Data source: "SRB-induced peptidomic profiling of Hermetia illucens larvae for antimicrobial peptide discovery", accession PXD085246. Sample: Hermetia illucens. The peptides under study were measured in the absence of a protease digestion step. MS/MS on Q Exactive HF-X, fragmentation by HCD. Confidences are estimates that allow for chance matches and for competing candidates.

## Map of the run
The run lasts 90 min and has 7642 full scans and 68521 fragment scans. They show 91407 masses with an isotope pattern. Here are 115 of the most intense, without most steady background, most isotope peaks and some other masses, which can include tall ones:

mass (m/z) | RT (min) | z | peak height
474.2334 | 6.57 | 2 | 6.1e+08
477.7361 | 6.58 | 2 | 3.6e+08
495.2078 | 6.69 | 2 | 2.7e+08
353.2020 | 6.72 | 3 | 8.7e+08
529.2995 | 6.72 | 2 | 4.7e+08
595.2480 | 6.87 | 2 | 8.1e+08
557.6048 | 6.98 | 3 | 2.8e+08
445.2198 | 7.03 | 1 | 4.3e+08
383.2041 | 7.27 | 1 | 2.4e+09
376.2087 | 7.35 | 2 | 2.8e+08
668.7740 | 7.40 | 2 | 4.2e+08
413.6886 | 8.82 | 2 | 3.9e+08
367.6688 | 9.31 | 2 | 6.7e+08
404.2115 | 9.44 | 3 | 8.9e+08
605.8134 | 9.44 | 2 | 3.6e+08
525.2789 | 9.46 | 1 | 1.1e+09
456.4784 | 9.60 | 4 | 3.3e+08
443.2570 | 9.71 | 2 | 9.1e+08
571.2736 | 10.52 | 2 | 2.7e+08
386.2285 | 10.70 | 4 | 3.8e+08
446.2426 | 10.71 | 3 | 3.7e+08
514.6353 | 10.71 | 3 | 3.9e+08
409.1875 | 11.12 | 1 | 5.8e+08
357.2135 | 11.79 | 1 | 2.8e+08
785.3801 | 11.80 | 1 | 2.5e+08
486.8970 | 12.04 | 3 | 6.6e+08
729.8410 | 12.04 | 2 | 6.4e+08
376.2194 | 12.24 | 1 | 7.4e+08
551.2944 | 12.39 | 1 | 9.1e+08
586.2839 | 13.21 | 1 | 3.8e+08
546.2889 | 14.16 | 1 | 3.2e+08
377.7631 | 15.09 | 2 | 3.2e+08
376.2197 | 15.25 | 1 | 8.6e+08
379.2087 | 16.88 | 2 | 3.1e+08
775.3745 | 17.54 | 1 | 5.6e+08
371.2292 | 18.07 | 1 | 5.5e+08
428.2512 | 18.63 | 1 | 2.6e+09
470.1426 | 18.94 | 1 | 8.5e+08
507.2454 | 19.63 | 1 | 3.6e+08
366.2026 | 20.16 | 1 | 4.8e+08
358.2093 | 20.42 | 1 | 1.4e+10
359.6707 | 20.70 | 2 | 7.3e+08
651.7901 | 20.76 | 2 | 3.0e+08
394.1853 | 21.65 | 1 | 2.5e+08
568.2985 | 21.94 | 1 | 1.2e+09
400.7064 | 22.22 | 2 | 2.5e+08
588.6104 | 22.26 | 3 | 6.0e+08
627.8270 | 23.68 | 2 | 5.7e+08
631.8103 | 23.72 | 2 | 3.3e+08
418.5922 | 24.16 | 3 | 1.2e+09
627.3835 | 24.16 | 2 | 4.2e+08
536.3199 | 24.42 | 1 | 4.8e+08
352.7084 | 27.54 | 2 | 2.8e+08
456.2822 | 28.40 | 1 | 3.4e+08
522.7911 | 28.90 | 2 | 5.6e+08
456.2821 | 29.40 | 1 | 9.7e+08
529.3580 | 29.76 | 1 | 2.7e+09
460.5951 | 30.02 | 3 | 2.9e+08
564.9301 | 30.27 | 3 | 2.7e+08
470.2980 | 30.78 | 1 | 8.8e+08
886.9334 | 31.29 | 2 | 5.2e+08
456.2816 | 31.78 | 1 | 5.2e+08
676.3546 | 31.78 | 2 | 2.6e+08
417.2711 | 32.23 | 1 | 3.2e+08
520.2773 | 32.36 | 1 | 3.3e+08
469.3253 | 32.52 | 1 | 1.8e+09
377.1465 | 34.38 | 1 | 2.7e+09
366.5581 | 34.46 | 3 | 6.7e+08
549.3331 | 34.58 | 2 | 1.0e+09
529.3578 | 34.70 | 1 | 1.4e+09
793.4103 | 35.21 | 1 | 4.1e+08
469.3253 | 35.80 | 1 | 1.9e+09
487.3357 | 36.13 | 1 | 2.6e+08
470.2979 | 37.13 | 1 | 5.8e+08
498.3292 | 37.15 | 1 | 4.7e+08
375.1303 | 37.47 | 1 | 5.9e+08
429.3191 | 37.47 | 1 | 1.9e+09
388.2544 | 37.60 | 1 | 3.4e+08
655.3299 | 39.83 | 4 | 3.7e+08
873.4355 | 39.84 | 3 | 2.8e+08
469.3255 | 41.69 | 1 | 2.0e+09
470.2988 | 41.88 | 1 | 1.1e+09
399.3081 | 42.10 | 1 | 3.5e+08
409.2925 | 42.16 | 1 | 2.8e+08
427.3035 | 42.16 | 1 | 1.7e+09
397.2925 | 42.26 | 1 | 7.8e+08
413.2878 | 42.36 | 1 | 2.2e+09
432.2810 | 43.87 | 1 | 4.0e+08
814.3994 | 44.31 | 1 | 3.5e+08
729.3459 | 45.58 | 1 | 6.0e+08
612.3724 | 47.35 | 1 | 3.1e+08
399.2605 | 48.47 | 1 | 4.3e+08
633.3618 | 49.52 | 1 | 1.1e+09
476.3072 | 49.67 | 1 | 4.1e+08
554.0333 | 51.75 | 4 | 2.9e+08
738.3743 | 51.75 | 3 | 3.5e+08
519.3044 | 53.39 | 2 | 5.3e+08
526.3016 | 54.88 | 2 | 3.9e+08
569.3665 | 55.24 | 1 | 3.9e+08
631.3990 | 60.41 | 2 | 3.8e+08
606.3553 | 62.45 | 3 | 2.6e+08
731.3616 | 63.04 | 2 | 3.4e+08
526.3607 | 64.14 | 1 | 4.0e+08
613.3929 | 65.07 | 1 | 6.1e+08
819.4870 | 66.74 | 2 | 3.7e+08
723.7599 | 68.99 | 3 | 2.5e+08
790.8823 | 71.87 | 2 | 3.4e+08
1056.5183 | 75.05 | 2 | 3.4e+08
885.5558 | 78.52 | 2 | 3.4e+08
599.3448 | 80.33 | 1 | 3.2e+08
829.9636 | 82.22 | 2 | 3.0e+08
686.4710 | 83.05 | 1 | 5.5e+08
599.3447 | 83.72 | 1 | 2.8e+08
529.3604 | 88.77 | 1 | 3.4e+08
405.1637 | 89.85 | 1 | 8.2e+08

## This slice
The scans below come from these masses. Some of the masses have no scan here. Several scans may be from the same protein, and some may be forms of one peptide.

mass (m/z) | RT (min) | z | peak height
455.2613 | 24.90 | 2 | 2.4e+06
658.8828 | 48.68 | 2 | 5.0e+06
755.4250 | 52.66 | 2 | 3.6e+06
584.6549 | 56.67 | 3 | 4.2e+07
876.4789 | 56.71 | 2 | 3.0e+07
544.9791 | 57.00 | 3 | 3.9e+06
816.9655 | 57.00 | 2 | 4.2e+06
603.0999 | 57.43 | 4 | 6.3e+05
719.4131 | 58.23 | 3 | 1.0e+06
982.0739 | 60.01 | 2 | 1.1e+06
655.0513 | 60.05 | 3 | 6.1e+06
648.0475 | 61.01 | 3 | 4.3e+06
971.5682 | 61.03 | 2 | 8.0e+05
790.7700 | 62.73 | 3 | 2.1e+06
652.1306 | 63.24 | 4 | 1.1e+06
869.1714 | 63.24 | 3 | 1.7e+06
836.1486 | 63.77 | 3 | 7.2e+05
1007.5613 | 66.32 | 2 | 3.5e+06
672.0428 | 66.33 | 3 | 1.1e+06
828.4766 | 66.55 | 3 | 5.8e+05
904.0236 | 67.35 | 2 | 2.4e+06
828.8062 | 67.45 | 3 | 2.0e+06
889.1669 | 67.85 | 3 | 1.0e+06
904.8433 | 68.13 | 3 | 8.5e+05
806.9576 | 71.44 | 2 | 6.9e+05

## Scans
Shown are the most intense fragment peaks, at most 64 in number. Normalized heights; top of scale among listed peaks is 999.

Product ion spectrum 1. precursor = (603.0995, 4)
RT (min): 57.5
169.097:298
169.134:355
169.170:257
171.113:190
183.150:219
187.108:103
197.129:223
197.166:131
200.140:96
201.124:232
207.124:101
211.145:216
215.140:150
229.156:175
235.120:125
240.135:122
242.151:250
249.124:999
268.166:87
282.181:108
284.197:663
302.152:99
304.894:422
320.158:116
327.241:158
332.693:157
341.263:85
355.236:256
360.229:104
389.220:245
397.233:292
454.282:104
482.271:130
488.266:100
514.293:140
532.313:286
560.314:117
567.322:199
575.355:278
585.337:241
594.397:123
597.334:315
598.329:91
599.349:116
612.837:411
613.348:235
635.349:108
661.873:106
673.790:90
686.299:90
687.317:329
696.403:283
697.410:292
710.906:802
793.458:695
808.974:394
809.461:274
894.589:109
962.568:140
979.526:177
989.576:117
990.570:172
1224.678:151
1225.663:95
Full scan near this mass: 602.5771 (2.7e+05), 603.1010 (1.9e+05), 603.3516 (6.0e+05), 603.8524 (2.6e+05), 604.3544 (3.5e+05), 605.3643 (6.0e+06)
Possible identities:
* VDRPVPVQVPHPVPVPVERPVP [0.90]
From: Uncharacterized protein (HERILL_LOCUS8684, A0A7R8URU7)
Annotated peaks: 187.108: a2; 197.129: y2-H2O; 215.140: y2; 332.693: b6++; 397.233: y7++; 482.271: internal-PVER; 567.322: b5; 597.334: y5; 612.837: b11++; 661.873: y12++; 696.403: y6; 710.906: b13++; 793.458: y7; 808.974: b15++; 962.568: y18-H2O++; 989.576: y9; 990.570: b9; 1224.678: b11

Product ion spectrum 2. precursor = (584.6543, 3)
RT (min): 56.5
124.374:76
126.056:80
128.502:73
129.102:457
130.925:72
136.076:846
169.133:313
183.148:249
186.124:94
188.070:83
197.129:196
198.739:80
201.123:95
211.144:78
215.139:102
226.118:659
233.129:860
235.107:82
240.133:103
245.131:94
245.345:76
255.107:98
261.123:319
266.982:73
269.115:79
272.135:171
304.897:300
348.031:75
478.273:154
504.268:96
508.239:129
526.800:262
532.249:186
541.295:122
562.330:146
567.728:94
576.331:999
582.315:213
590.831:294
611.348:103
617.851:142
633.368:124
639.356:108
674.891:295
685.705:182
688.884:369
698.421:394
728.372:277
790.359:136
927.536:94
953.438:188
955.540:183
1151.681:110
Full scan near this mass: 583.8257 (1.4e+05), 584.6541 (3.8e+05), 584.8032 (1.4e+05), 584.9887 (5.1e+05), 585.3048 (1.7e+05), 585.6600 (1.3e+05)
Possible identities:
* DRPYPVKVPVPQPYP [0.99]
From: Uncharacterized protein (HERILL_LOCUS8684, A0A7R8URU7)
Annotated peaks: 136.076: imm Y; 255.107: b2-NH3; 261.123: y2-H2O; 272.135: b2; 478.273: b8++; 526.800: b9++; 532.249: b4; 562.330: y10++; 576.331: b10++; 688.884: b12++; 728.372: b6; 927.536: a8; 955.540: b8

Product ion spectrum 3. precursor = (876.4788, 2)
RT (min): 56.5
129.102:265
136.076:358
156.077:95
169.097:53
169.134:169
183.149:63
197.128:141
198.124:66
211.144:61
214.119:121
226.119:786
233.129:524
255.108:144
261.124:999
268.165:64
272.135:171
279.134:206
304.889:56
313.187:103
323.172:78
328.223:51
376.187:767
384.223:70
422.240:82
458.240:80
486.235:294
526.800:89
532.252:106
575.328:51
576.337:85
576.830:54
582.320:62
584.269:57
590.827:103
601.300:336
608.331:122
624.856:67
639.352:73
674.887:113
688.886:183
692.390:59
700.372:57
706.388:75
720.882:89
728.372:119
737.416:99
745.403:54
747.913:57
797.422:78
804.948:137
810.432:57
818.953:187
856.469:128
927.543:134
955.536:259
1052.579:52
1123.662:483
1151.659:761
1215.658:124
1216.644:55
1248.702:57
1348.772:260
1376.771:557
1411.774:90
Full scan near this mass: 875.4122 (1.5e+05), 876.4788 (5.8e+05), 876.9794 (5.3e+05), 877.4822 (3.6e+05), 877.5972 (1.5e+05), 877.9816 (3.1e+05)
Same neutral mass as scan 2, at another charge and at about the same time. The peaks in common include that scan's b2, b4, b6, b8, b9++, b10++ and b12++.
Possible identities:
* DRPYPVKVPVPQPYP [0.99]
From: Uncharacterized protein (HERILL_LOCUS8684, A0A7R8URU7)
Annotated peaks: 136.076: imm Y; 169.134: internal-PV-CO; 197.128: internal-PV; 198.124: internal-PQ-CO; 226.119: internal-PQ; 255.108: b2-NH3; 261.124: y2-H2O; 272.135: b2; 279.134: y2; 323.172: internal-PQP; 376.187: y3; 422.240: internal-PVPQ; 486.235: y4-H2O; 526.800: b9++; 532.252: b4; 576.337: b10++; 584.269: y5-NH3; 601.300: y5; 624.856: b11++; 688.886: b12++; 692.390: y12++; 700.372: y6; 728.372: b6; 737.416: b13++; 797.422: y7; 810.432: b14-NH3++; 818.953: b14++; 856.469: b7; 927.543: a8; 955.536: b8; 1052.579: b9; 1123.662: y10; 1151.659: b10; 1248.702: b11; 1348.772: a12; 1376.771: b12

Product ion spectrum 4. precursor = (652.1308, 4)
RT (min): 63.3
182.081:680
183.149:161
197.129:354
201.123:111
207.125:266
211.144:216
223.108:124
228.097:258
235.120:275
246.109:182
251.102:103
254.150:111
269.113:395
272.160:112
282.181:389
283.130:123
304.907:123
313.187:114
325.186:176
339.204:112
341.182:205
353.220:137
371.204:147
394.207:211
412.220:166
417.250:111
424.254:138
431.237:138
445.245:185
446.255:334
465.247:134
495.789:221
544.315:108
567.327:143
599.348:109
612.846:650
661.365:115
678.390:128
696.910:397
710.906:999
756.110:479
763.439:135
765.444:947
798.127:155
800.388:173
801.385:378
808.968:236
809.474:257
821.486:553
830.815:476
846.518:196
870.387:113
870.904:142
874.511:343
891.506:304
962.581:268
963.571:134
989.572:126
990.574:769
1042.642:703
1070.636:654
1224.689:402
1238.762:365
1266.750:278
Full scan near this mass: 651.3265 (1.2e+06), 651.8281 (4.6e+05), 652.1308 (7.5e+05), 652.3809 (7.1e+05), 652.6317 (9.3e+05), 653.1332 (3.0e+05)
Compared with scan 1, the neutral mass is about 196.13 Da heavier. The peaks in common include that scan's b5, b9, b11, b11++, b13++ and b15++. Shifted by that mass: scan 1's y7 to 989.572 (y9 here).
Possible identities:
* VDRPVPVQVPHPVPVPVERPVPVP [0.99]
From: Uncharacterized protein (HERILL_LOCUS8684, A0A7R8URU7)
Annotated peaks: 197.129: y2-H2O; 207.125: internal-PH-CO; 235.120: internal-PH; 325.186: internal-PVQ; 371.204: b3; 424.254: internal-VPVQ; 431.237: internal-VPHP; 446.255: b8++; 495.789: b9++; 544.315: b10++; 567.327: b5; 612.846: b11++; 661.365: b12++; 678.390: internal-PVPVER; 710.906: b13++; 763.439: b7; 765.444: b21+++; 808.968: b15++; 809.474: b15++ iso1; 830.815: b23+++; 874.511: y8-H2O; 891.506: b8; 962.581: a9; 989.572: y9; 990.574: b9; 1070.636: y10-H2O; 1224.689: b11; 1266.750: y12-H2O

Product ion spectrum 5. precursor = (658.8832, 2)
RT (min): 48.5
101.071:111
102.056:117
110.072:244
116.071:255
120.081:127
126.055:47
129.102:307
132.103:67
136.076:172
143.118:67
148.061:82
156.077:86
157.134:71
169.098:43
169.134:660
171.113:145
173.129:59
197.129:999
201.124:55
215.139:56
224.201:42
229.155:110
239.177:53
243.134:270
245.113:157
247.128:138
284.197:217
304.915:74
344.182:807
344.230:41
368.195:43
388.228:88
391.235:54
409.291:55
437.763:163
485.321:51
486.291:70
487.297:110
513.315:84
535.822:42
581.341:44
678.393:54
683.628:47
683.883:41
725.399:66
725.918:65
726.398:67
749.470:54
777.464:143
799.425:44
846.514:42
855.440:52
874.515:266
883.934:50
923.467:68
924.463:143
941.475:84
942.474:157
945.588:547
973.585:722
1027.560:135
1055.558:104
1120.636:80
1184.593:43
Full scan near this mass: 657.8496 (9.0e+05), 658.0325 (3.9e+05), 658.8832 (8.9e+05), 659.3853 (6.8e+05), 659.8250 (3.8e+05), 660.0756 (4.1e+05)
Possible identities:
* VPVERPVPVPVE [0.98]
From: Uncharacterized protein (HERILL_LOCUS8684, A0A7R8URU7)
Annotated peaks: 102.056: imm E; 148.061: y1; 169.134: a2; 197.129: b2; 247.128: y2; 344.182: y3; 437.763: b8++; 487.297: b9++; 535.822: b10++; 581.341: b5; 678.393: b6; 749.470: a7; 777.464: b7; 874.515: b8; 945.588: a9; 973.585: b9; 1120.636: y10

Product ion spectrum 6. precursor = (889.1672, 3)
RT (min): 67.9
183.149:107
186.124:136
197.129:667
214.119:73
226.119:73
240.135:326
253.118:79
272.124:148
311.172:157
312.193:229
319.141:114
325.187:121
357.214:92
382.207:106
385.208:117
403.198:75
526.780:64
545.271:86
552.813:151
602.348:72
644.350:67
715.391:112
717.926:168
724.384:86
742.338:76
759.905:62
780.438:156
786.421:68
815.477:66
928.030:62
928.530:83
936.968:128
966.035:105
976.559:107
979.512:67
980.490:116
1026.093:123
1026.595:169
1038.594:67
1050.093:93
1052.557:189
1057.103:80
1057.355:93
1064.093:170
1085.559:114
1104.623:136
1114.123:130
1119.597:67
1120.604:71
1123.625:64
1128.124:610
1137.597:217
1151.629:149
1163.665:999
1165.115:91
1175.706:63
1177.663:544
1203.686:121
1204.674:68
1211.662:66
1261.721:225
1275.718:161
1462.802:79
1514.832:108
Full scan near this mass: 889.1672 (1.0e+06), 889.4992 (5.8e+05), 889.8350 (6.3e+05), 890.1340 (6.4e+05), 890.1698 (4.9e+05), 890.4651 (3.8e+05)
Possible identities:
* VNVDRPVPVQVPVDRPYPVQVPVP [0.90]
From: Uncharacterized protein (HERILL_LOCUS8684, A0A7R8URU7)
Annotated peaks: 186.124: a2; 197.129: y2-H2O; 214.119: b2; 312.193: y3; 325.187: internal-PVQ; 382.207: b7-NH3++; 552.813: b10++; 602.348: b11++; 780.438: b7; 966.035: b17++; 976.559: b9; 1064.093: b19++; 1104.623: b10; 1128.124: b20++; 1177.663: b21++; 1203.686: b11; 1275.718: b23++; 1462.802: y13; 1514.832: b14

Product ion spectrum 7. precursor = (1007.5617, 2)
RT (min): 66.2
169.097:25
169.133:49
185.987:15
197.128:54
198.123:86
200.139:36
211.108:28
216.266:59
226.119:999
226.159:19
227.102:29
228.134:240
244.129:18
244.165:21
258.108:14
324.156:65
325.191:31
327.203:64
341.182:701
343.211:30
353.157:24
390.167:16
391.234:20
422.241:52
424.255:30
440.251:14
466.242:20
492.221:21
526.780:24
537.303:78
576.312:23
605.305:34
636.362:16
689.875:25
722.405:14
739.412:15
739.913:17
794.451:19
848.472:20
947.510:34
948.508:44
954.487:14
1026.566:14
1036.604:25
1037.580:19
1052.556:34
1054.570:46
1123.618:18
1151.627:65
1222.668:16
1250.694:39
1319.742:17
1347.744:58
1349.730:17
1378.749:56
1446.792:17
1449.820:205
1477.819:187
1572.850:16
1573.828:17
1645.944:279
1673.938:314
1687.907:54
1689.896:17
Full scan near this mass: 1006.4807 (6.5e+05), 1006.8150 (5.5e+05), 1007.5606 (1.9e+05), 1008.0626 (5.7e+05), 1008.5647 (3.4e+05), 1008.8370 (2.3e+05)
Possible identities:
* VQVPVDRPYPVQVPVPQP [0.99]
From: Uncharacterized protein (HERILL_LOCUS8684, A0A7R8URU7)
Annotated peaks: 169.133: internal-VP-CO; 197.128: internal-VP; 200.139: a2; 211.108: b2-NH3; 226.119: y2-H2O; 227.102: y2-NH3; 228.134: b2; 244.129: y2; 324.156: y3-NH3; 327.203: b3; 341.182: y3; 422.241: y4-H2O; 424.255: b4; 440.251: y4; 537.303: y5; 576.312: b10++; 689.875: b12++; 739.412: b13++; 739.913: b13++ iso1; 794.451: b7; 1026.566: a9; 1054.570: b9; 1123.618: y10; 1151.627: b10; 1250.694: b11; 1378.749: b12; 1449.820: a13; 1477.819: b13; 1572.850: y14-H2O; 1573.828: y14-NH3; 1645.944: a15; 1673.938: b15; 1687.907: y15

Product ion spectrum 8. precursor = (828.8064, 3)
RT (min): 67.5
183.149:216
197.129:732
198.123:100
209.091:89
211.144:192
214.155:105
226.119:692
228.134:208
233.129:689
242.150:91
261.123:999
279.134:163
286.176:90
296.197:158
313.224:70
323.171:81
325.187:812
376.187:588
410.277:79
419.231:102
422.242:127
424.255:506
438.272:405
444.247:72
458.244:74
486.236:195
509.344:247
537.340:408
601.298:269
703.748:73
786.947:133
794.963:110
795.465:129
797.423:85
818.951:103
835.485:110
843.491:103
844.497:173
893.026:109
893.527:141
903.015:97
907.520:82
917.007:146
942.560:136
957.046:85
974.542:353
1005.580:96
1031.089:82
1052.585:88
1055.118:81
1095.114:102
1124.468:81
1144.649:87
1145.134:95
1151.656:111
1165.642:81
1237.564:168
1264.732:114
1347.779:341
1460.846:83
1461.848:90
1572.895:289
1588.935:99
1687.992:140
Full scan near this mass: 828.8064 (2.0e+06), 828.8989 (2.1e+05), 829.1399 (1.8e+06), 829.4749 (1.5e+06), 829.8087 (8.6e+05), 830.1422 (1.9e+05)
Relative to scan 3, the neutral mass is about 732.45 Da heavier. Shared peaks include scan 3's y2, y3, y5 and y7. Shifted by that mass, divided by the ion's charge: that scan's b6 to 1460.846 (b13 here), b7 to 1588.935 (b14 here), b8 to 1687.992 (b15 here), b9++ to 893.026 (b16++ here), b10++ to 942.560 (b17++ here).
Possible identities:
* VPVQIPVDRPYPVKVPVPQPYP [0.99]
From: Uncharacterized protein (HERILL_LOCUS8684, A0A7R8URU7)
Annotated peaks: 197.129: b2; 261.123: y2-H2O; 279.134: y2; 296.197: b3; 323.171: internal-PQP; 325.187: internal-PVQ; 376.187: y3; 422.242: internal-PVPQ; 424.255: b4; 438.272: internal-PVQI; 486.236: y4-H2O; 509.344: a5; 537.340: b5; 601.298: y5; 794.963: b14++; 795.465: b14++ iso1; 797.423: y7; 835.485: b15-H2O++; 844.497: b15++; 893.026: b16++; 893.527: b16++ iso1; 917.007: y16-H2O++; 942.560: b17++; 974.542: y17++; 1031.089: y18++; 1055.118: b19++; 1095.114: y19++; 1144.649: y20++; 1460.846: b13; 1461.848: b13 iso1; 1588.935: b14; 1687.992: b15

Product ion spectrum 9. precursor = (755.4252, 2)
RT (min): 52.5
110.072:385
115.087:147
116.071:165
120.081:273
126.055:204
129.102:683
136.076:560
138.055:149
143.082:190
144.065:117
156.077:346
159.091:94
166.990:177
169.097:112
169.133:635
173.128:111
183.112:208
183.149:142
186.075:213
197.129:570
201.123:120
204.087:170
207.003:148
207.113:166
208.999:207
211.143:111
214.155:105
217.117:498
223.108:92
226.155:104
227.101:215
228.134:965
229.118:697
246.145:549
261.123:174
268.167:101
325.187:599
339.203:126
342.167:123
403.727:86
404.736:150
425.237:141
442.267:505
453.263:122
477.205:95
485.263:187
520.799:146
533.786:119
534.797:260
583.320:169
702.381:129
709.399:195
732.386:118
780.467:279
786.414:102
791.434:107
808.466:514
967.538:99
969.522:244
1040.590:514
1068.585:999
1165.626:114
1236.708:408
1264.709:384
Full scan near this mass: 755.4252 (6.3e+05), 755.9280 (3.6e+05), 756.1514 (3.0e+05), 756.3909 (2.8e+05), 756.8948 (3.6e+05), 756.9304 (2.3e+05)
Possible identities:
* VPVERQVPYPVQV [0.99]
From: Uncharacterized protein (HERILL_LOCUS8684, A0A7R8URU7)
Annotated peaks: 136.076: imm Y; 169.133: a2; 197.129: b2; 228.134: y2-H2O; 229.118: y2-NH3; 246.145: y2; 261.123: internal-PY; 325.187: internal-QVP; 404.736: b7++; 425.237: b4; 442.267: y4; 453.263: b8++; 534.797: b9++; 583.320: b10++; 702.381: y6; 709.399: b6; 780.467: a7; 791.434: b7-NH3; 808.466: b7; 1040.590: a9; 1068.585: b9; 1165.626: b10; 1236.708: a11; 1264.709: b11

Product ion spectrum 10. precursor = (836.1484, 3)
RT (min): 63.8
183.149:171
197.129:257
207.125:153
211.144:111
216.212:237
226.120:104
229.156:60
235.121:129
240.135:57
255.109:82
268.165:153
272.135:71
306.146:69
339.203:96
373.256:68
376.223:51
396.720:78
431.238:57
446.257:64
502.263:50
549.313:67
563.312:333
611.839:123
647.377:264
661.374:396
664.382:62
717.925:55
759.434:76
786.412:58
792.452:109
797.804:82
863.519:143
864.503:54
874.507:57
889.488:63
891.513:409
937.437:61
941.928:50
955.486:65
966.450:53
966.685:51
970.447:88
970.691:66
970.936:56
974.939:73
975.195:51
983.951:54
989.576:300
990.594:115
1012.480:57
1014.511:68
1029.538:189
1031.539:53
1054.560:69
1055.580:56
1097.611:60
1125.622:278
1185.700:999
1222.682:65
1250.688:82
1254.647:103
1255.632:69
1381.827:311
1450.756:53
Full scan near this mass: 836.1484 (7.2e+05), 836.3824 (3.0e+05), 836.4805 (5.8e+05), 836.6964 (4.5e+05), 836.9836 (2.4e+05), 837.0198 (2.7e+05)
Against scan 4, the neutral mass is about 99.07 Da lighter. Recurring here: that scan's y9. Moved by the same mass, divided by the ion's charge: that scan's b3 to 272.135 (b2 here), b7 to 664.382 (b6 here), b8 to 792.452 (b7 here), b8++ to 396.720 (b7++ here), b9 to 891.513 (b8 here).
Possible identities:
* DRPVPVQVPHPVPVPVERPVPVP [0.90]
From: Uncharacterized protein (HERILL_LOCUS8684, A0A7R8URU7)
Annotated peaks: 197.129: y2-H2O; 207.125: internal-PH-CO; 226.120: b4-NH3++; 235.121: internal-PH; 255.109: b2-NH3; 272.135: b2; 396.720: b7++; 431.238: internal-VPHP; 446.257: b8++; 563.312: b10++; 611.839: b11++; 647.377: y6-NH3; 661.374: b12++; 664.382: b6; 759.434: b14++; 792.452: b7; 797.804: y22+++; 874.507: y8-H2O; 891.513: b8; 989.576: y9; 1125.622: b10; 1185.700: y11; 1222.682: b11; 1381.827: y13

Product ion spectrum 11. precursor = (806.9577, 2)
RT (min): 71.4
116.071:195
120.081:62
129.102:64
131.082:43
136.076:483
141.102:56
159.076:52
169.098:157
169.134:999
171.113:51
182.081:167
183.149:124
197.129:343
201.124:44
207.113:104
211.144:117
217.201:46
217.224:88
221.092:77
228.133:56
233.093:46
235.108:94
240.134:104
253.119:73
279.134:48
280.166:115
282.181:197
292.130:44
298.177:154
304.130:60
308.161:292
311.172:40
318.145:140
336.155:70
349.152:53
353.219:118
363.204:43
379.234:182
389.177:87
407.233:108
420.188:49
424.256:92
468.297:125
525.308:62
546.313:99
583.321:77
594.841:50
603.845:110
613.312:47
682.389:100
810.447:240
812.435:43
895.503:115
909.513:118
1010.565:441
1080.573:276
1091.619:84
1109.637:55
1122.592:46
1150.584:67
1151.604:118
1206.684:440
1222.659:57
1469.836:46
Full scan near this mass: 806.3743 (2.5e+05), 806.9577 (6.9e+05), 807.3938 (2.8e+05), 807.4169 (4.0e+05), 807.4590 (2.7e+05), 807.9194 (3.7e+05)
Possible identities:
* [Gln->pyro-Glu]-QVPVPVTVQVDRPVP [0.99]
From: Uncharacterized protein (HERILL_LOCUS8684, A0A7R8URU7)
Annotated peaks: 116.071: y1; 197.129: y2-H2O; 280.166: a3; 298.177: internal-PVT; 308.161: b3; 379.234: a4; 407.233: b4; 468.297: y4; 525.308: internal-PVTVQ; 546.313: y10-H2O++; 583.321: y5; 594.841: y11-H2O++; 603.845: y11++; 682.389: y6; 810.447: y7; 909.513: y8; 1010.565: y9; 1091.619: y10-H2O; 1109.637: y10; 1206.684: y11

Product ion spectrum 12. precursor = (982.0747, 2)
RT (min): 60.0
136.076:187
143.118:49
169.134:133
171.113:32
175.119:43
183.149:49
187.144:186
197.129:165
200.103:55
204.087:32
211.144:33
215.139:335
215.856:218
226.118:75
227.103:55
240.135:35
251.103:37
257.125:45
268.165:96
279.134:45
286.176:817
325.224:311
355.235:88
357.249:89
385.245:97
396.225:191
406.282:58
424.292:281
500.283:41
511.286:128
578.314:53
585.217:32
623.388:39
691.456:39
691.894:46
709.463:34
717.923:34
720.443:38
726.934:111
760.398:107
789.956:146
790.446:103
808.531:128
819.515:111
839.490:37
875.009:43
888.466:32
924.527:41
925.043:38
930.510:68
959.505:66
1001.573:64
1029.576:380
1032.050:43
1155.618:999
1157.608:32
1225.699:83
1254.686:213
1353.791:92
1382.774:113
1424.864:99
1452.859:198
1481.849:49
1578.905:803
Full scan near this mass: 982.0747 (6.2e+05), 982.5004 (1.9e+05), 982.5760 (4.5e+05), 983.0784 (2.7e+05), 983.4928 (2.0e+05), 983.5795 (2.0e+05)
Possible identities:
* TIAVPVKVPVAQPYPVER [0.99]
From: Uncharacterized protein (HERILL_LOCUS8684, A0A7R8URU7)
Annotated peaks: 136.076: imm Y; 143.118: internal-AV-CO; 171.113: internal-AV; 175.119: y1; 187.144: a2; 197.129: b2-H2O; 200.103: internal-AQ; 215.139: b2; 226.118: internal-QP; 268.165: b3-H2O; 286.176: b3; 325.224: internal-PVK; 357.249: a4; 385.245: b4; 396.225: internal-PVAQ; 424.292: internal-VPVK; 500.283: y4; 578.314: y10++; 691.456: b7-H2O; 691.894: y12++; 709.463: b7; 760.398: y6; 789.956: y14++; 808.531: b8; 839.490: y15++; 875.009: y16++; 888.466: y7; 959.505: y8; 1155.618: y10; 1254.686: y11; 1382.774: y12; 1481.849: y13; 1578.905: y14

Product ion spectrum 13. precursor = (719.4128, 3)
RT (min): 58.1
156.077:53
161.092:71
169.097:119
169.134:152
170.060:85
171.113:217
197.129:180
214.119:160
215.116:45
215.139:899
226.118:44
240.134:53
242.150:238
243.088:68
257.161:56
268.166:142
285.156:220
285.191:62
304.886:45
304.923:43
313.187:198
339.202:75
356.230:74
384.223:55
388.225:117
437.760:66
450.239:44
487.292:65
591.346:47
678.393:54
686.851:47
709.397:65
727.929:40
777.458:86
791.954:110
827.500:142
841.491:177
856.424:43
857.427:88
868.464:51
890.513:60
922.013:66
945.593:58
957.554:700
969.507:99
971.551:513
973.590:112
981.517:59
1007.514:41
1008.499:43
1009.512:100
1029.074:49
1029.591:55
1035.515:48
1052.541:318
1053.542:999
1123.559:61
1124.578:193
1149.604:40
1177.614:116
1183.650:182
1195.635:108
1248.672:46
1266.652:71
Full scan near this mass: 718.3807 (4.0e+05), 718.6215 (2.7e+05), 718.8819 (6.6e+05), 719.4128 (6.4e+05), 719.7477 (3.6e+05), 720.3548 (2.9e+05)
Compared with scan 5, the neutral mass is about 839.46 Da heavier. Recurring here: that scan's b2, b6, b7, b8++, b9 and b9++. Moved by the same mass: that scan's y3 to 1183.650 (y10 here).
Possible identities:
* VPVERPVPVPVERQVPYPV [0.99]
From: Uncharacterized protein (HERILL_LOCUS8684, A0A7R8URU7)
Annotated peaks: 169.134: a2; 197.129: b2; 215.139: y2; 437.760: b8++; 487.292: b9++; 678.393: b6; 709.397: internal-PVERQV; 727.929: b13++; 777.458: b7; 791.954: b14++; 841.491: b15++; 922.013: y16-H2O++; 945.593: a9; 969.507: y8-H2O; 971.551: b17++; 973.590: b9; 1029.074: y18++; 1183.650: y10

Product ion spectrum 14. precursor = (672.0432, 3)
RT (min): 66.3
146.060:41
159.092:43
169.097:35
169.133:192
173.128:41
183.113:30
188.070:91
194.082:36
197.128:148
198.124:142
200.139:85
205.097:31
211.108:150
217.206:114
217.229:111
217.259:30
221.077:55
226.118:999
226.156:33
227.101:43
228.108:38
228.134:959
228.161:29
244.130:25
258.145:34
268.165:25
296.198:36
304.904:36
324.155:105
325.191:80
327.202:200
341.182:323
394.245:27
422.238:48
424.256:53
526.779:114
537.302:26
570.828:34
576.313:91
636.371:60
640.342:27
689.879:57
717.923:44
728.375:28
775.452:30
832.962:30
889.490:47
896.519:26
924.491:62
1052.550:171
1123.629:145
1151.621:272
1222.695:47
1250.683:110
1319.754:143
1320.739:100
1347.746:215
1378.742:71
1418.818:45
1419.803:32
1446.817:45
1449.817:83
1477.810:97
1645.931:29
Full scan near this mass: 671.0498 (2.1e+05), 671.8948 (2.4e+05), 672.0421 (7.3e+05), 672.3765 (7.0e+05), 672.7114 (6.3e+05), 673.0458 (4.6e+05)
The same neutral mass as scan 7, at another charge and at about the same time. Recurring here: scan 7's b10++, b11, b12, b12++, b13, y2, y3 and y5.
Possible identities:
* VQVPVDRPYPVQVPVPQP [0.99]
From: Uncharacterized protein (HERILL_LOCUS8684, A0A7R8URU7)
Annotated peaks: 169.133: internal-VP-CO; 197.128: internal-VP; 200.139: a2; 211.108: b2-NH3; 226.118: y2-H2O; 227.101: y2-NH3; 228.134: b2; 244.130: y2; 296.198: internal-VPV; 324.155: y3-NH3; 327.202: b3; 341.182: y3; 422.238: y4-H2O; 424.256: b4; 537.302: y5; 576.313: b10++; 636.371: y6; 689.879: b12++; 728.375: internal-PVDRPY; 1123.629: a10; 1151.621: b10; 1222.695: a11; 1250.683: b11; 1378.742: b12; 1449.817: a13; 1477.810: b13

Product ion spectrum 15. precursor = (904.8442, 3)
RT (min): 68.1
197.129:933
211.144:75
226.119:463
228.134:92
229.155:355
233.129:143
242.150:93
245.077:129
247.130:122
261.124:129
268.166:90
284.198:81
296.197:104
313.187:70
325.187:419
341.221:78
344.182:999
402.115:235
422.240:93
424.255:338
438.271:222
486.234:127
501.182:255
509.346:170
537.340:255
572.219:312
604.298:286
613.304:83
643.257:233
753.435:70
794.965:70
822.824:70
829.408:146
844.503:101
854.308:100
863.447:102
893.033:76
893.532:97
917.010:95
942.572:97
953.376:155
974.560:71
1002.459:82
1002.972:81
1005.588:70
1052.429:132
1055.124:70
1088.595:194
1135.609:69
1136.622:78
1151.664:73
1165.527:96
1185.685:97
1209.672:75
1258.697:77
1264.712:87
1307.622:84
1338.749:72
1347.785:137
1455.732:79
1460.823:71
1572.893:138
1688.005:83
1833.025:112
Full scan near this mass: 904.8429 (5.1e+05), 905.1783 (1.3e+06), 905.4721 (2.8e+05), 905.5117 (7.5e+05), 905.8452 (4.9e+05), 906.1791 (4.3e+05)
Relative to scan 8, the neutral mass is about 228.11 Da heavier. Shared peaks include scan 8's b5, b13, b14++, b15, b15++, b16++, b17++ and b19++. Shifted by that mass, divided by the ion's charge: scan 8's y3 to 604.298 (y5 here), y5 to 829.408 (y7 here), y17++ to 1088.595 (y19++ here), y20++ to 1258.697 (y22++ here).
Possible identities:
* VPVQIPVDRPYPVKVPVPQPYPVE [0.99]
From: Uncharacterized protein (HERILL_LOCUS8684, A0A7R8URU7)
Annotated peaks: 197.129: b2; 211.144: internal-IP; 226.119: internal-PQ; 228.134: internal-VQ; 233.129: internal-PY-CO; 242.150: internal-QI; 247.130: y2; 261.124: internal-PY; 296.197: b3; 325.187: internal-PVQ; 341.221: internal-VQI; 344.182: y3; 422.240: internal-PVPQ; 424.255: b4; 438.271: internal-PVQI; 486.234: internal-PQPY; 509.346: a5; 537.340: b5; 604.298: y5; 794.965: b14++; 829.408: y7; 844.503: b15++; 893.033: b16++; 893.532: b16++ iso1; 942.572: b17++; 1055.124: b19++; 1088.595: y19++; 1136.622: y20-NH3++; 1258.697: y22++; 1264.712: b11; 1460.823: b13; 1688.005: b15

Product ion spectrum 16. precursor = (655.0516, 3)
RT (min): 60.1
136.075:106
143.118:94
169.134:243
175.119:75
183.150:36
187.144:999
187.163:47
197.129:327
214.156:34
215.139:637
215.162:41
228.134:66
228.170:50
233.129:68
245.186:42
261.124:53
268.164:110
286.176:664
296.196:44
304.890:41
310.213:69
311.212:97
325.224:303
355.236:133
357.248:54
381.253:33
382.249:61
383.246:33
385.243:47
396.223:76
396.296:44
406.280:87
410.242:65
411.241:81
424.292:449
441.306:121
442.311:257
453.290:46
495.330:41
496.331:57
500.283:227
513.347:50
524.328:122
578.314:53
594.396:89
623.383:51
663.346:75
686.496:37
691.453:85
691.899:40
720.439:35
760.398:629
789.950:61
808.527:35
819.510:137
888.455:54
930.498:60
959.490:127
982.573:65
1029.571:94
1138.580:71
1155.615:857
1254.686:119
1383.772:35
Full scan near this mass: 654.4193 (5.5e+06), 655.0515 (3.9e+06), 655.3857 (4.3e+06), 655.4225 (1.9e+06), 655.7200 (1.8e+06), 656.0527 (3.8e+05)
Same neutral mass as scan 12, at another charge and at about the same time. Shared peaks include that scan's y6, y7, y8, y10, y10++, y11, y12++ and y14++.
Possible identities:
* TIAVPVKVPVAQPYPVER [0.99]
From: Uncharacterized protein (HERILL_LOCUS8684, A0A7R8URU7)
Annotated peaks: 136.075: imm Y; 175.119: y1; 187.144: a2; 197.129: b2-H2O; 215.139: b2; 228.170: internal-VK; 233.129: internal-PY-CO; 261.124: internal-PY; 268.164: b3-H2O; 286.176: b3; 296.196: internal-VPV; 325.224: internal-PVK; 355.236: b7++; 357.248: a4; 385.243: b4; 396.223: internal-PVAQ; 424.292: internal-VPVK; 453.290: b9++; 500.283: y4; 578.314: y10++; 663.346: y5; 691.453: b7-H2O; 691.899: y12++; 760.398: y6; 789.950: y14++; 808.527: b8; 888.455: y7; 959.490: y8; 1138.580: y10-NH3; 1155.615: y10; 1254.686: y11

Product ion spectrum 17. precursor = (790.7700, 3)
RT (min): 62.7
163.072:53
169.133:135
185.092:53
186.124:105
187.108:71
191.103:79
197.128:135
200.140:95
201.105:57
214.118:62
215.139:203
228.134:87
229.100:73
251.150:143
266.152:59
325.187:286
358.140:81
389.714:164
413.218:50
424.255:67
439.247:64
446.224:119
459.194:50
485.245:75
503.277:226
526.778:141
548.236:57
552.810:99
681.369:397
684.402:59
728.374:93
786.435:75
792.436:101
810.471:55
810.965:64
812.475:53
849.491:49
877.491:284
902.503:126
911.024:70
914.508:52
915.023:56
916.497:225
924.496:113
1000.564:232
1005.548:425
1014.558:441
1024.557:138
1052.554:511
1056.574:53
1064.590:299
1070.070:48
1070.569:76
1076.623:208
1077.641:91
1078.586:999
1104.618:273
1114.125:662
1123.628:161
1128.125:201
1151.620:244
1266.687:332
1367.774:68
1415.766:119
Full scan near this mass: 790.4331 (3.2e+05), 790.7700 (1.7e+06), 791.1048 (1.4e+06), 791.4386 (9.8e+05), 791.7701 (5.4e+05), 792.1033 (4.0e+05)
Against scan 6, this peptide measures about 295.19 Da lighter. Shifted by that mass, divided by the ion's charge: that scan's b7 to 485.245 (b4 here), b9 to 681.369 (b6 here), b19++ to 916.497 (b16++ here), b23++ to 1128.125 (b20++ here).
Possible identities:
* NVDRPVPVQVPVDRPYPVQVP [0.99]
From: Uncharacterized protein (HERILL_LOCUS8684, A0A7R8URU7)
Annotated peaks: 186.124: a2; 197.128: y2-H2O; 200.140: internal-VQ-CO; 214.118: b2; 215.139: y2; 228.134: internal-VQ; 325.187: y3-H2O; 389.714: b7++; 424.255: y4-H2O; 439.247: b8++; 485.245: b4; 503.277: b9++; 526.778: y9-H2O++; 552.810: b10++; 681.369: b6; 728.374: internal-PVDRPY; 786.435: b14++; 849.491: a8; 877.491: b8; 916.497: b16++; 1005.548: b9; 1014.558: b18++; 1052.554: y9-H2O; 1070.070: b19-NH3++; 1070.569: y9; 1076.623: a10; 1078.586: b19++; 1104.618: b10; 1128.125: b20++; 1151.620: y10-H2O; 1266.687: y11; 1415.766: b13

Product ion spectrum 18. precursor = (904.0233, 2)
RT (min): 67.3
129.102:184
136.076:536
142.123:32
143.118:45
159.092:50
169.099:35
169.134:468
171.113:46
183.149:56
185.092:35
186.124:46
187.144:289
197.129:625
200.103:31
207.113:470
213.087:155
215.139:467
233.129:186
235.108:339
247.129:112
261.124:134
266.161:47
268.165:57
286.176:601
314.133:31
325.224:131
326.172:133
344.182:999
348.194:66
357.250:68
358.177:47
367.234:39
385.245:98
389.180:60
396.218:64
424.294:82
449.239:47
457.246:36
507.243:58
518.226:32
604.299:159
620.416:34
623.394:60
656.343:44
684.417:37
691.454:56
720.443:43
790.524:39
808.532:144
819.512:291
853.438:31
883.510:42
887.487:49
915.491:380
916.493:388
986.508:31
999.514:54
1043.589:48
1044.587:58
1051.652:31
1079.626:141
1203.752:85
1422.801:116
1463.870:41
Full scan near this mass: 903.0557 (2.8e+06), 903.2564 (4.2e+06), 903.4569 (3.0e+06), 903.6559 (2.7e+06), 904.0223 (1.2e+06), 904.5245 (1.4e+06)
Compared with scan 16, this peptide measures about 156.10 Da lighter. The peaks in common include that scan's b2, b3, b4 and b8. Shifted by that mass: scan 16's y4 to 344.182 (y3 here), y5 to 507.243 (y4 here), y6 to 604.299 (y5 here), y10 to 999.514 (y9 here).
Possible identities:
* TIAVPVKVPVAQPYPVE [0.99]
From: Uncharacterized protein (HERILL_LOCUS8684, A0A7R8URU7)
Annotated peaks: 136.076: imm Y; 143.118: internal-AV-CO; 171.113: internal-AV; 187.144: a2; 197.129: b2-H2O; 200.103: internal-AQ; 215.139: b2; 233.129: internal-PY-CO; 247.129: y2; 261.124: internal-PY; 268.165: b3-H2O; 286.176: b3; 325.224: internal-PVK; 326.172: y3-H2O; 344.182: y3; 357.250: a4; 358.177: internal-PYP; 367.234: b4-H2O; 385.245: b4; 389.180: internal-QPY; 424.294: internal-VPVK; 457.246: internal-PYPV; 507.243: y4; 604.299: y5; 620.416: internal-PVKVPV; 656.343: internal-PVAQPY; 691.454: b7-H2O; 790.524: b8-H2O; 808.532: b8; 999.514: y9; 1203.752: b12; 1422.801: y13; 1463.870: b14

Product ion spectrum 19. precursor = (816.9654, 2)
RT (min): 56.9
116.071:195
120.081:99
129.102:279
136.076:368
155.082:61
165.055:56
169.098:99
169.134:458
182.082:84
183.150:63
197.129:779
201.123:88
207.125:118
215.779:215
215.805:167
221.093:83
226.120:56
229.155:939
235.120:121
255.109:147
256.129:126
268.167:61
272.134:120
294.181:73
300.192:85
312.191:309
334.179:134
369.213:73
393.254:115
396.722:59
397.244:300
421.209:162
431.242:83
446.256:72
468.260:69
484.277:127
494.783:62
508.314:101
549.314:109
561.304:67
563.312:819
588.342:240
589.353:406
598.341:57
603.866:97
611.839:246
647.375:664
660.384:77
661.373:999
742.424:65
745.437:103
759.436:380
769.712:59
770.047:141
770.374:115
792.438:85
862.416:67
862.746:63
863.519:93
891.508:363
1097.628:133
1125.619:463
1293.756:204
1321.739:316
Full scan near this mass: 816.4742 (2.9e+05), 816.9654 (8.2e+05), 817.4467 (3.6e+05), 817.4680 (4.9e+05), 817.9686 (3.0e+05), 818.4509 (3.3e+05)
Relative to scan 10, this peptide measures about 873.51 Da lighter. The peaks in common include that scan's b7++, b8, b8++, b10, b10++, b11++, b12++ and b14++. Moved by the same mass: scan 10's y9 to 116.071 (y1 here), y11 to 312.191 (y3 here), y13 to 508.314 (y5 here).
Possible identities:
* DRPVPVQVPHPVPVP [0.99]
From: Uncharacterized protein (HERILL_LOCUS8684, A0A7R8URU7)
Annotated peaks: 116.071: y1; 197.129: y2-H2O; 255.109: b2-NH3; 272.134: b2; 294.181: y3-H2O; 312.191: y3; 396.722: b7++; 431.242: internal-VPHP; 446.256: b8++; 468.260: b4; 494.783: b9++; 508.314: y5; 563.312: b10++; 611.839: b11++; 661.373: b12++; 742.424: y7; 759.436: b14++; 792.438: b7; 891.508: b8; 1097.628: a10; 1125.619: b10; 1321.739: b12

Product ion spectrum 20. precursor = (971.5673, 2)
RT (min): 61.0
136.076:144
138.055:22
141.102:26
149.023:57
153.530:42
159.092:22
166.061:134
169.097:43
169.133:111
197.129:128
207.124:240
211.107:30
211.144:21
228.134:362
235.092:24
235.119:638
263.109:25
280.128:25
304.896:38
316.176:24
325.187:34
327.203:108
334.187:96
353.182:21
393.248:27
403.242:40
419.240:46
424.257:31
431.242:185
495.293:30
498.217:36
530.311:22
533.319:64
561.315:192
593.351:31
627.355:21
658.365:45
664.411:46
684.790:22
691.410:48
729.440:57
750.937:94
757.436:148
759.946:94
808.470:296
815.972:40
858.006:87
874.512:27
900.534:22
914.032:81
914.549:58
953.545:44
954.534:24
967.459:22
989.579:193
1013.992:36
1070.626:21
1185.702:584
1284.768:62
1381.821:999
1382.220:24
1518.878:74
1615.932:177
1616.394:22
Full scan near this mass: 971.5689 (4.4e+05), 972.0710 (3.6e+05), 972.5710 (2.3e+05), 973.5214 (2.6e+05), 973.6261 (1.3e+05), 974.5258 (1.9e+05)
Against scan 10, the neutral mass is about 564.30 Da lighter. The peaks in common include scan 10's y9, y11 and y13. Moved by the same mass: scan 10's b8 to 327.203 (b3 here), b10 to 561.315 (b5 here), b11 to 658.365 (b6 here).
Possible identities:
* VQVPHPVPVPVERPVPVP [0.99]
From: Uncharacterized protein (HERILL_LOCUS8684, A0A7R8URU7)
Annotated peaks: 197.129: y2-H2O; 207.124: internal-PH-CO; 211.107: b2-NH3; 228.134: b2; 235.119: internal-PH; 325.187: internal-QVP; 327.203: b3; 334.187: internal-VPH; 393.248: y4-H2O; 424.257: b4; 431.242: internal-VPHP; 495.293: y9++; 533.319: a5; 561.315: b5; 593.351: y11++; 658.365: b6; 664.411: y6; 691.410: y13++; 729.440: a7; 750.937: y14-H2O++; 757.436: b7; 759.946: y14++; 808.470: y15++; 815.972: b15++; 858.006: y16++; 874.512: y8-H2O; 914.032: b17++; 989.579: y9; 1070.626: y10-H2O; 1185.702: y11; 1284.768: y12; 1381.821: y13; 1518.878: y14; 1615.932: y15

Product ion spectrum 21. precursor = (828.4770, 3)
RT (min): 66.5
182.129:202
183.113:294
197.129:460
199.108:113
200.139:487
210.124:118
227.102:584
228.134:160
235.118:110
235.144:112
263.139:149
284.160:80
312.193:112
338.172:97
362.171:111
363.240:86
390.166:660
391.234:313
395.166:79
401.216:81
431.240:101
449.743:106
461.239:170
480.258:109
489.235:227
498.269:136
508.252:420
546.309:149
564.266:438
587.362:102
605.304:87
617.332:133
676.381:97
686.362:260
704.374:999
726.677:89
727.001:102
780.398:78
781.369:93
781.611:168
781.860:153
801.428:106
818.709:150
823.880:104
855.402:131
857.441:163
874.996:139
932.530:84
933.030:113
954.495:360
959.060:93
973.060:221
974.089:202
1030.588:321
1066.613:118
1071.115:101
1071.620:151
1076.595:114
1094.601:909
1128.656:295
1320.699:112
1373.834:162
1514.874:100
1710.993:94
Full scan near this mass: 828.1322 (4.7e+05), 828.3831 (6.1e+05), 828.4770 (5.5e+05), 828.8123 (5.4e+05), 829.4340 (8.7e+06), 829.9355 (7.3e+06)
Possible identities:
* QVPVPVTVQVDRPVPVQVPHPVP [0.90]
From: Uncharacterized protein (HERILL_LOCUS8684, A0A7R8URU7)
Annotated peaks: 197.129: y2-H2O; 200.139: a2; 210.124: b2-H2O; 228.134: b2; 312.193: y3; 431.240: y4-H2O; 546.309: y5; 932.530: y17++; 933.030: y17++ iso1; 973.060: y18-H2O++; 1030.588: y19++; 1071.115: y20-H2O++; 1071.620: y20-NH3++; 1128.656: y21++; 1514.874: b14; 1710.993: b16
Further peaks fit a co-eluting peptide: EGAHLPVPPPVPEYVG/2 at m/z 829.43, with 338.172: y3; 395.166: b4; 508.252: b5; 564.266: y5; 605.304: b6; 704.374: b7; 801.428: b8; 857.441: y8; 954.495: y9; 1094.601: b11; 1320.699: b13

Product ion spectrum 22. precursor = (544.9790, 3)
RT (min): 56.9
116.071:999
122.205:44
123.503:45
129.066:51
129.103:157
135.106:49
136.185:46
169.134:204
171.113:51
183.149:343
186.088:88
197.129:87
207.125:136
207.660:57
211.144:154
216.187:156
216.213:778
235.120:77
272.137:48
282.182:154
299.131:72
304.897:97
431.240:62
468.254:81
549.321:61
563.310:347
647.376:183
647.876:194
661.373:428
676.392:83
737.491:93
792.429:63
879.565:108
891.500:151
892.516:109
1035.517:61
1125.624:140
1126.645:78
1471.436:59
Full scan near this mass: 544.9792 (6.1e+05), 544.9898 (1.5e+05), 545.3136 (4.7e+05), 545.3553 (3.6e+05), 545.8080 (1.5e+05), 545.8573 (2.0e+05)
The same neutral mass as scan 19, at another charge and at about the same time. Recurring here: that scan's b2, b4, b7, b8, b10, b10++, b12++ and y1.
Possible identities:
* DRPVPVQVPHPVPVP [0.99]
From: Uncharacterized protein (HERILL_LOCUS8684, A0A7R8URU7)
Annotated peaks: 116.071: y1; 197.129: y2-H2O; 272.137: b2; 431.240: internal-VPHP; 468.254: b4; 563.310: b10++; 661.373: b12++; 792.429: b7; 891.500: b8; 1125.624: b10

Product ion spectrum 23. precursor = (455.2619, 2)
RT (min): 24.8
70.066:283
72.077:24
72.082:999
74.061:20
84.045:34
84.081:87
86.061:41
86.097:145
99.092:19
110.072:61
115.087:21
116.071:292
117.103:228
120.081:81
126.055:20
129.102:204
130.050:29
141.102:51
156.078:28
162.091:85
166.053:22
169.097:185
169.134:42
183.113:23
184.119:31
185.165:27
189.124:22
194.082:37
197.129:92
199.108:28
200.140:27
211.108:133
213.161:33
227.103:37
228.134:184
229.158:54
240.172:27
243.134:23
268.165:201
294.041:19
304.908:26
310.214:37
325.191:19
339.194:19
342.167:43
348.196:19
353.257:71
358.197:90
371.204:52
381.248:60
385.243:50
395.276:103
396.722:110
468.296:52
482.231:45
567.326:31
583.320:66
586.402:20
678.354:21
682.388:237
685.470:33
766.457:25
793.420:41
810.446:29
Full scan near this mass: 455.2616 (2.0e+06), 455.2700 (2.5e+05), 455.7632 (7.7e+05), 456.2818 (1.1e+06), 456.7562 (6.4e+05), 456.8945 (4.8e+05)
Relative to scan 11, this peptide measures about 703.39 Da lighter. Shared peaks include that scan's y1, y4, y5, y6 and y7.
Possible identities:
* VQVDRPVP [0.98]
From: Uncharacterized protein (HERILL_LOCUS8684, A0A7R8URU7)
Annotated peaks: 70.066: imm P; 72.082: imm V; 84.045: imm Q-NH3; 116.071: y1; 197.129: y2-H2O; 200.140: a2; 211.108: b2-NH3; 228.134: b2; 339.194: b6-H2O++; 348.196: b6++; 371.204: internal-VDR; 396.722: y7-H2O++; 468.296: y4; 583.320: y5; 678.354: b6-NH3; 682.388: y6; 793.420: y7-NH3; 810.446: y7

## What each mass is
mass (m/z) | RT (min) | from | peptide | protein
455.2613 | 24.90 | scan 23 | VQVDRPVP | Uncharacterized protein (A0A7R8URU7)
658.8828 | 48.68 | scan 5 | VPVERPVPVPVE | Uncharacterized protein (A0A7R8URU7)
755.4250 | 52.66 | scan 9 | VPVERQVPYPVQV | Uncharacterized protein (A0A7R8URU7)
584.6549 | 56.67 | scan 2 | DRPYPVKVPVPQPYP | Uncharacterized protein (A0A7R8URU7)
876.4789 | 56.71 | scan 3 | DRPYPVKVPVPQPYP | Uncharacterized protein (A0A7R8URU7)
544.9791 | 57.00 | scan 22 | DRPVPVQVPHPVPVP | Uncharacterized protein (A0A7R8URU7)
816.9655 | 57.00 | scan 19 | DRPVPVQVPHPVPVP | Uncharacterized protein (A0A7R8URU7)
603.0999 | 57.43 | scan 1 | VDRPVPVQVPHPVPVPVERPVP | Uncharacterized protein (A0A7R8URU7)
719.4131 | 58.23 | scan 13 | VPVERPVPVPVERQVPYPV | Uncharacterized protein (A0A7R8URU7)
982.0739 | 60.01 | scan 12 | TIAVPVKVPVAQPYPVER | Uncharacterized protein (A0A7R8URU7)
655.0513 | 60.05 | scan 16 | TIAVPVKVPVAQPYPVER | Uncharacterized protein (A0A7R8URU7)
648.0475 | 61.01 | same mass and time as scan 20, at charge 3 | VQVPHPVPVPVERPVPVP | Uncharacterized protein (A0A7R8URU7)
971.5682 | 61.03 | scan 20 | VQVPHPVPVPVERPVPVP | Uncharacterized protein (A0A7R8URU7)
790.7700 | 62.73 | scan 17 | NVDRPVPVQVPVDRPYPVQVP | Uncharacterized protein (A0A7R8URU7)
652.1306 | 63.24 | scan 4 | VDRPVPVQVPHPVPVPVERPVPVP | Uncharacterized protein (A0A7R8URU7)
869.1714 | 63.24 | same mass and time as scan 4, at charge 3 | VDRPVPVQVPHPVPVPVERPVPVP | Uncharacterized protein (A0A7R8URU7)
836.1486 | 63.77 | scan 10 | DRPVPVQVPHPVPVPVERPVPVP | Uncharacterized protein (A0A7R8URU7)
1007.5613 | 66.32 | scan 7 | VQVPVDRPYPVQVPVPQP | Uncharacterized protein (A0A7R8URU7)
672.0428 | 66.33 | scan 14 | VQVPVDRPYPVQVPVPQP | Uncharacterized protein (A0A7R8URU7)
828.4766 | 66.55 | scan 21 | QVPVPVTVQVDRPVPVQVPHPVP | Uncharacterized protein (A0A7R8URU7)
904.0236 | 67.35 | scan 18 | TIAVPVKVPVAQPYPVE | Uncharacterized protein (A0A7R8URU7)
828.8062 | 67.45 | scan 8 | VPVQIPVDRPYPVKVPVPQPYP | Uncharacterized protein (A0A7R8URU7)
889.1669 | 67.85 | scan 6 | VNVDRPVPVQVPVDRPYPVQVPVP | Uncharacterized protein (A0A7R8URU7)
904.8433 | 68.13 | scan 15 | VPVQIPVDRPYPVKVPVPQPYPVE | Uncharacterized protein (A0A7R8URU7)
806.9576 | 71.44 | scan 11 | [Gln->pyro-Glu]-QVPVPVTVQVDRPVP | Uncharacterized protein (A0A7R8URU7)

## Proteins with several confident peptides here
- Scans 1, 2, 3, 4, 5, 6, 7, 8, 9, 10, 11, 12, 13, 14, 15, 16, 17, 18, 19, 20, 21, 22 and 23: 19 peptides of Uncharacterized protein (HERILL_LOCUS8684, A0A7R8URU7). These scans cover residues 217-240, 242-259 and 280-348 of its 577 residues.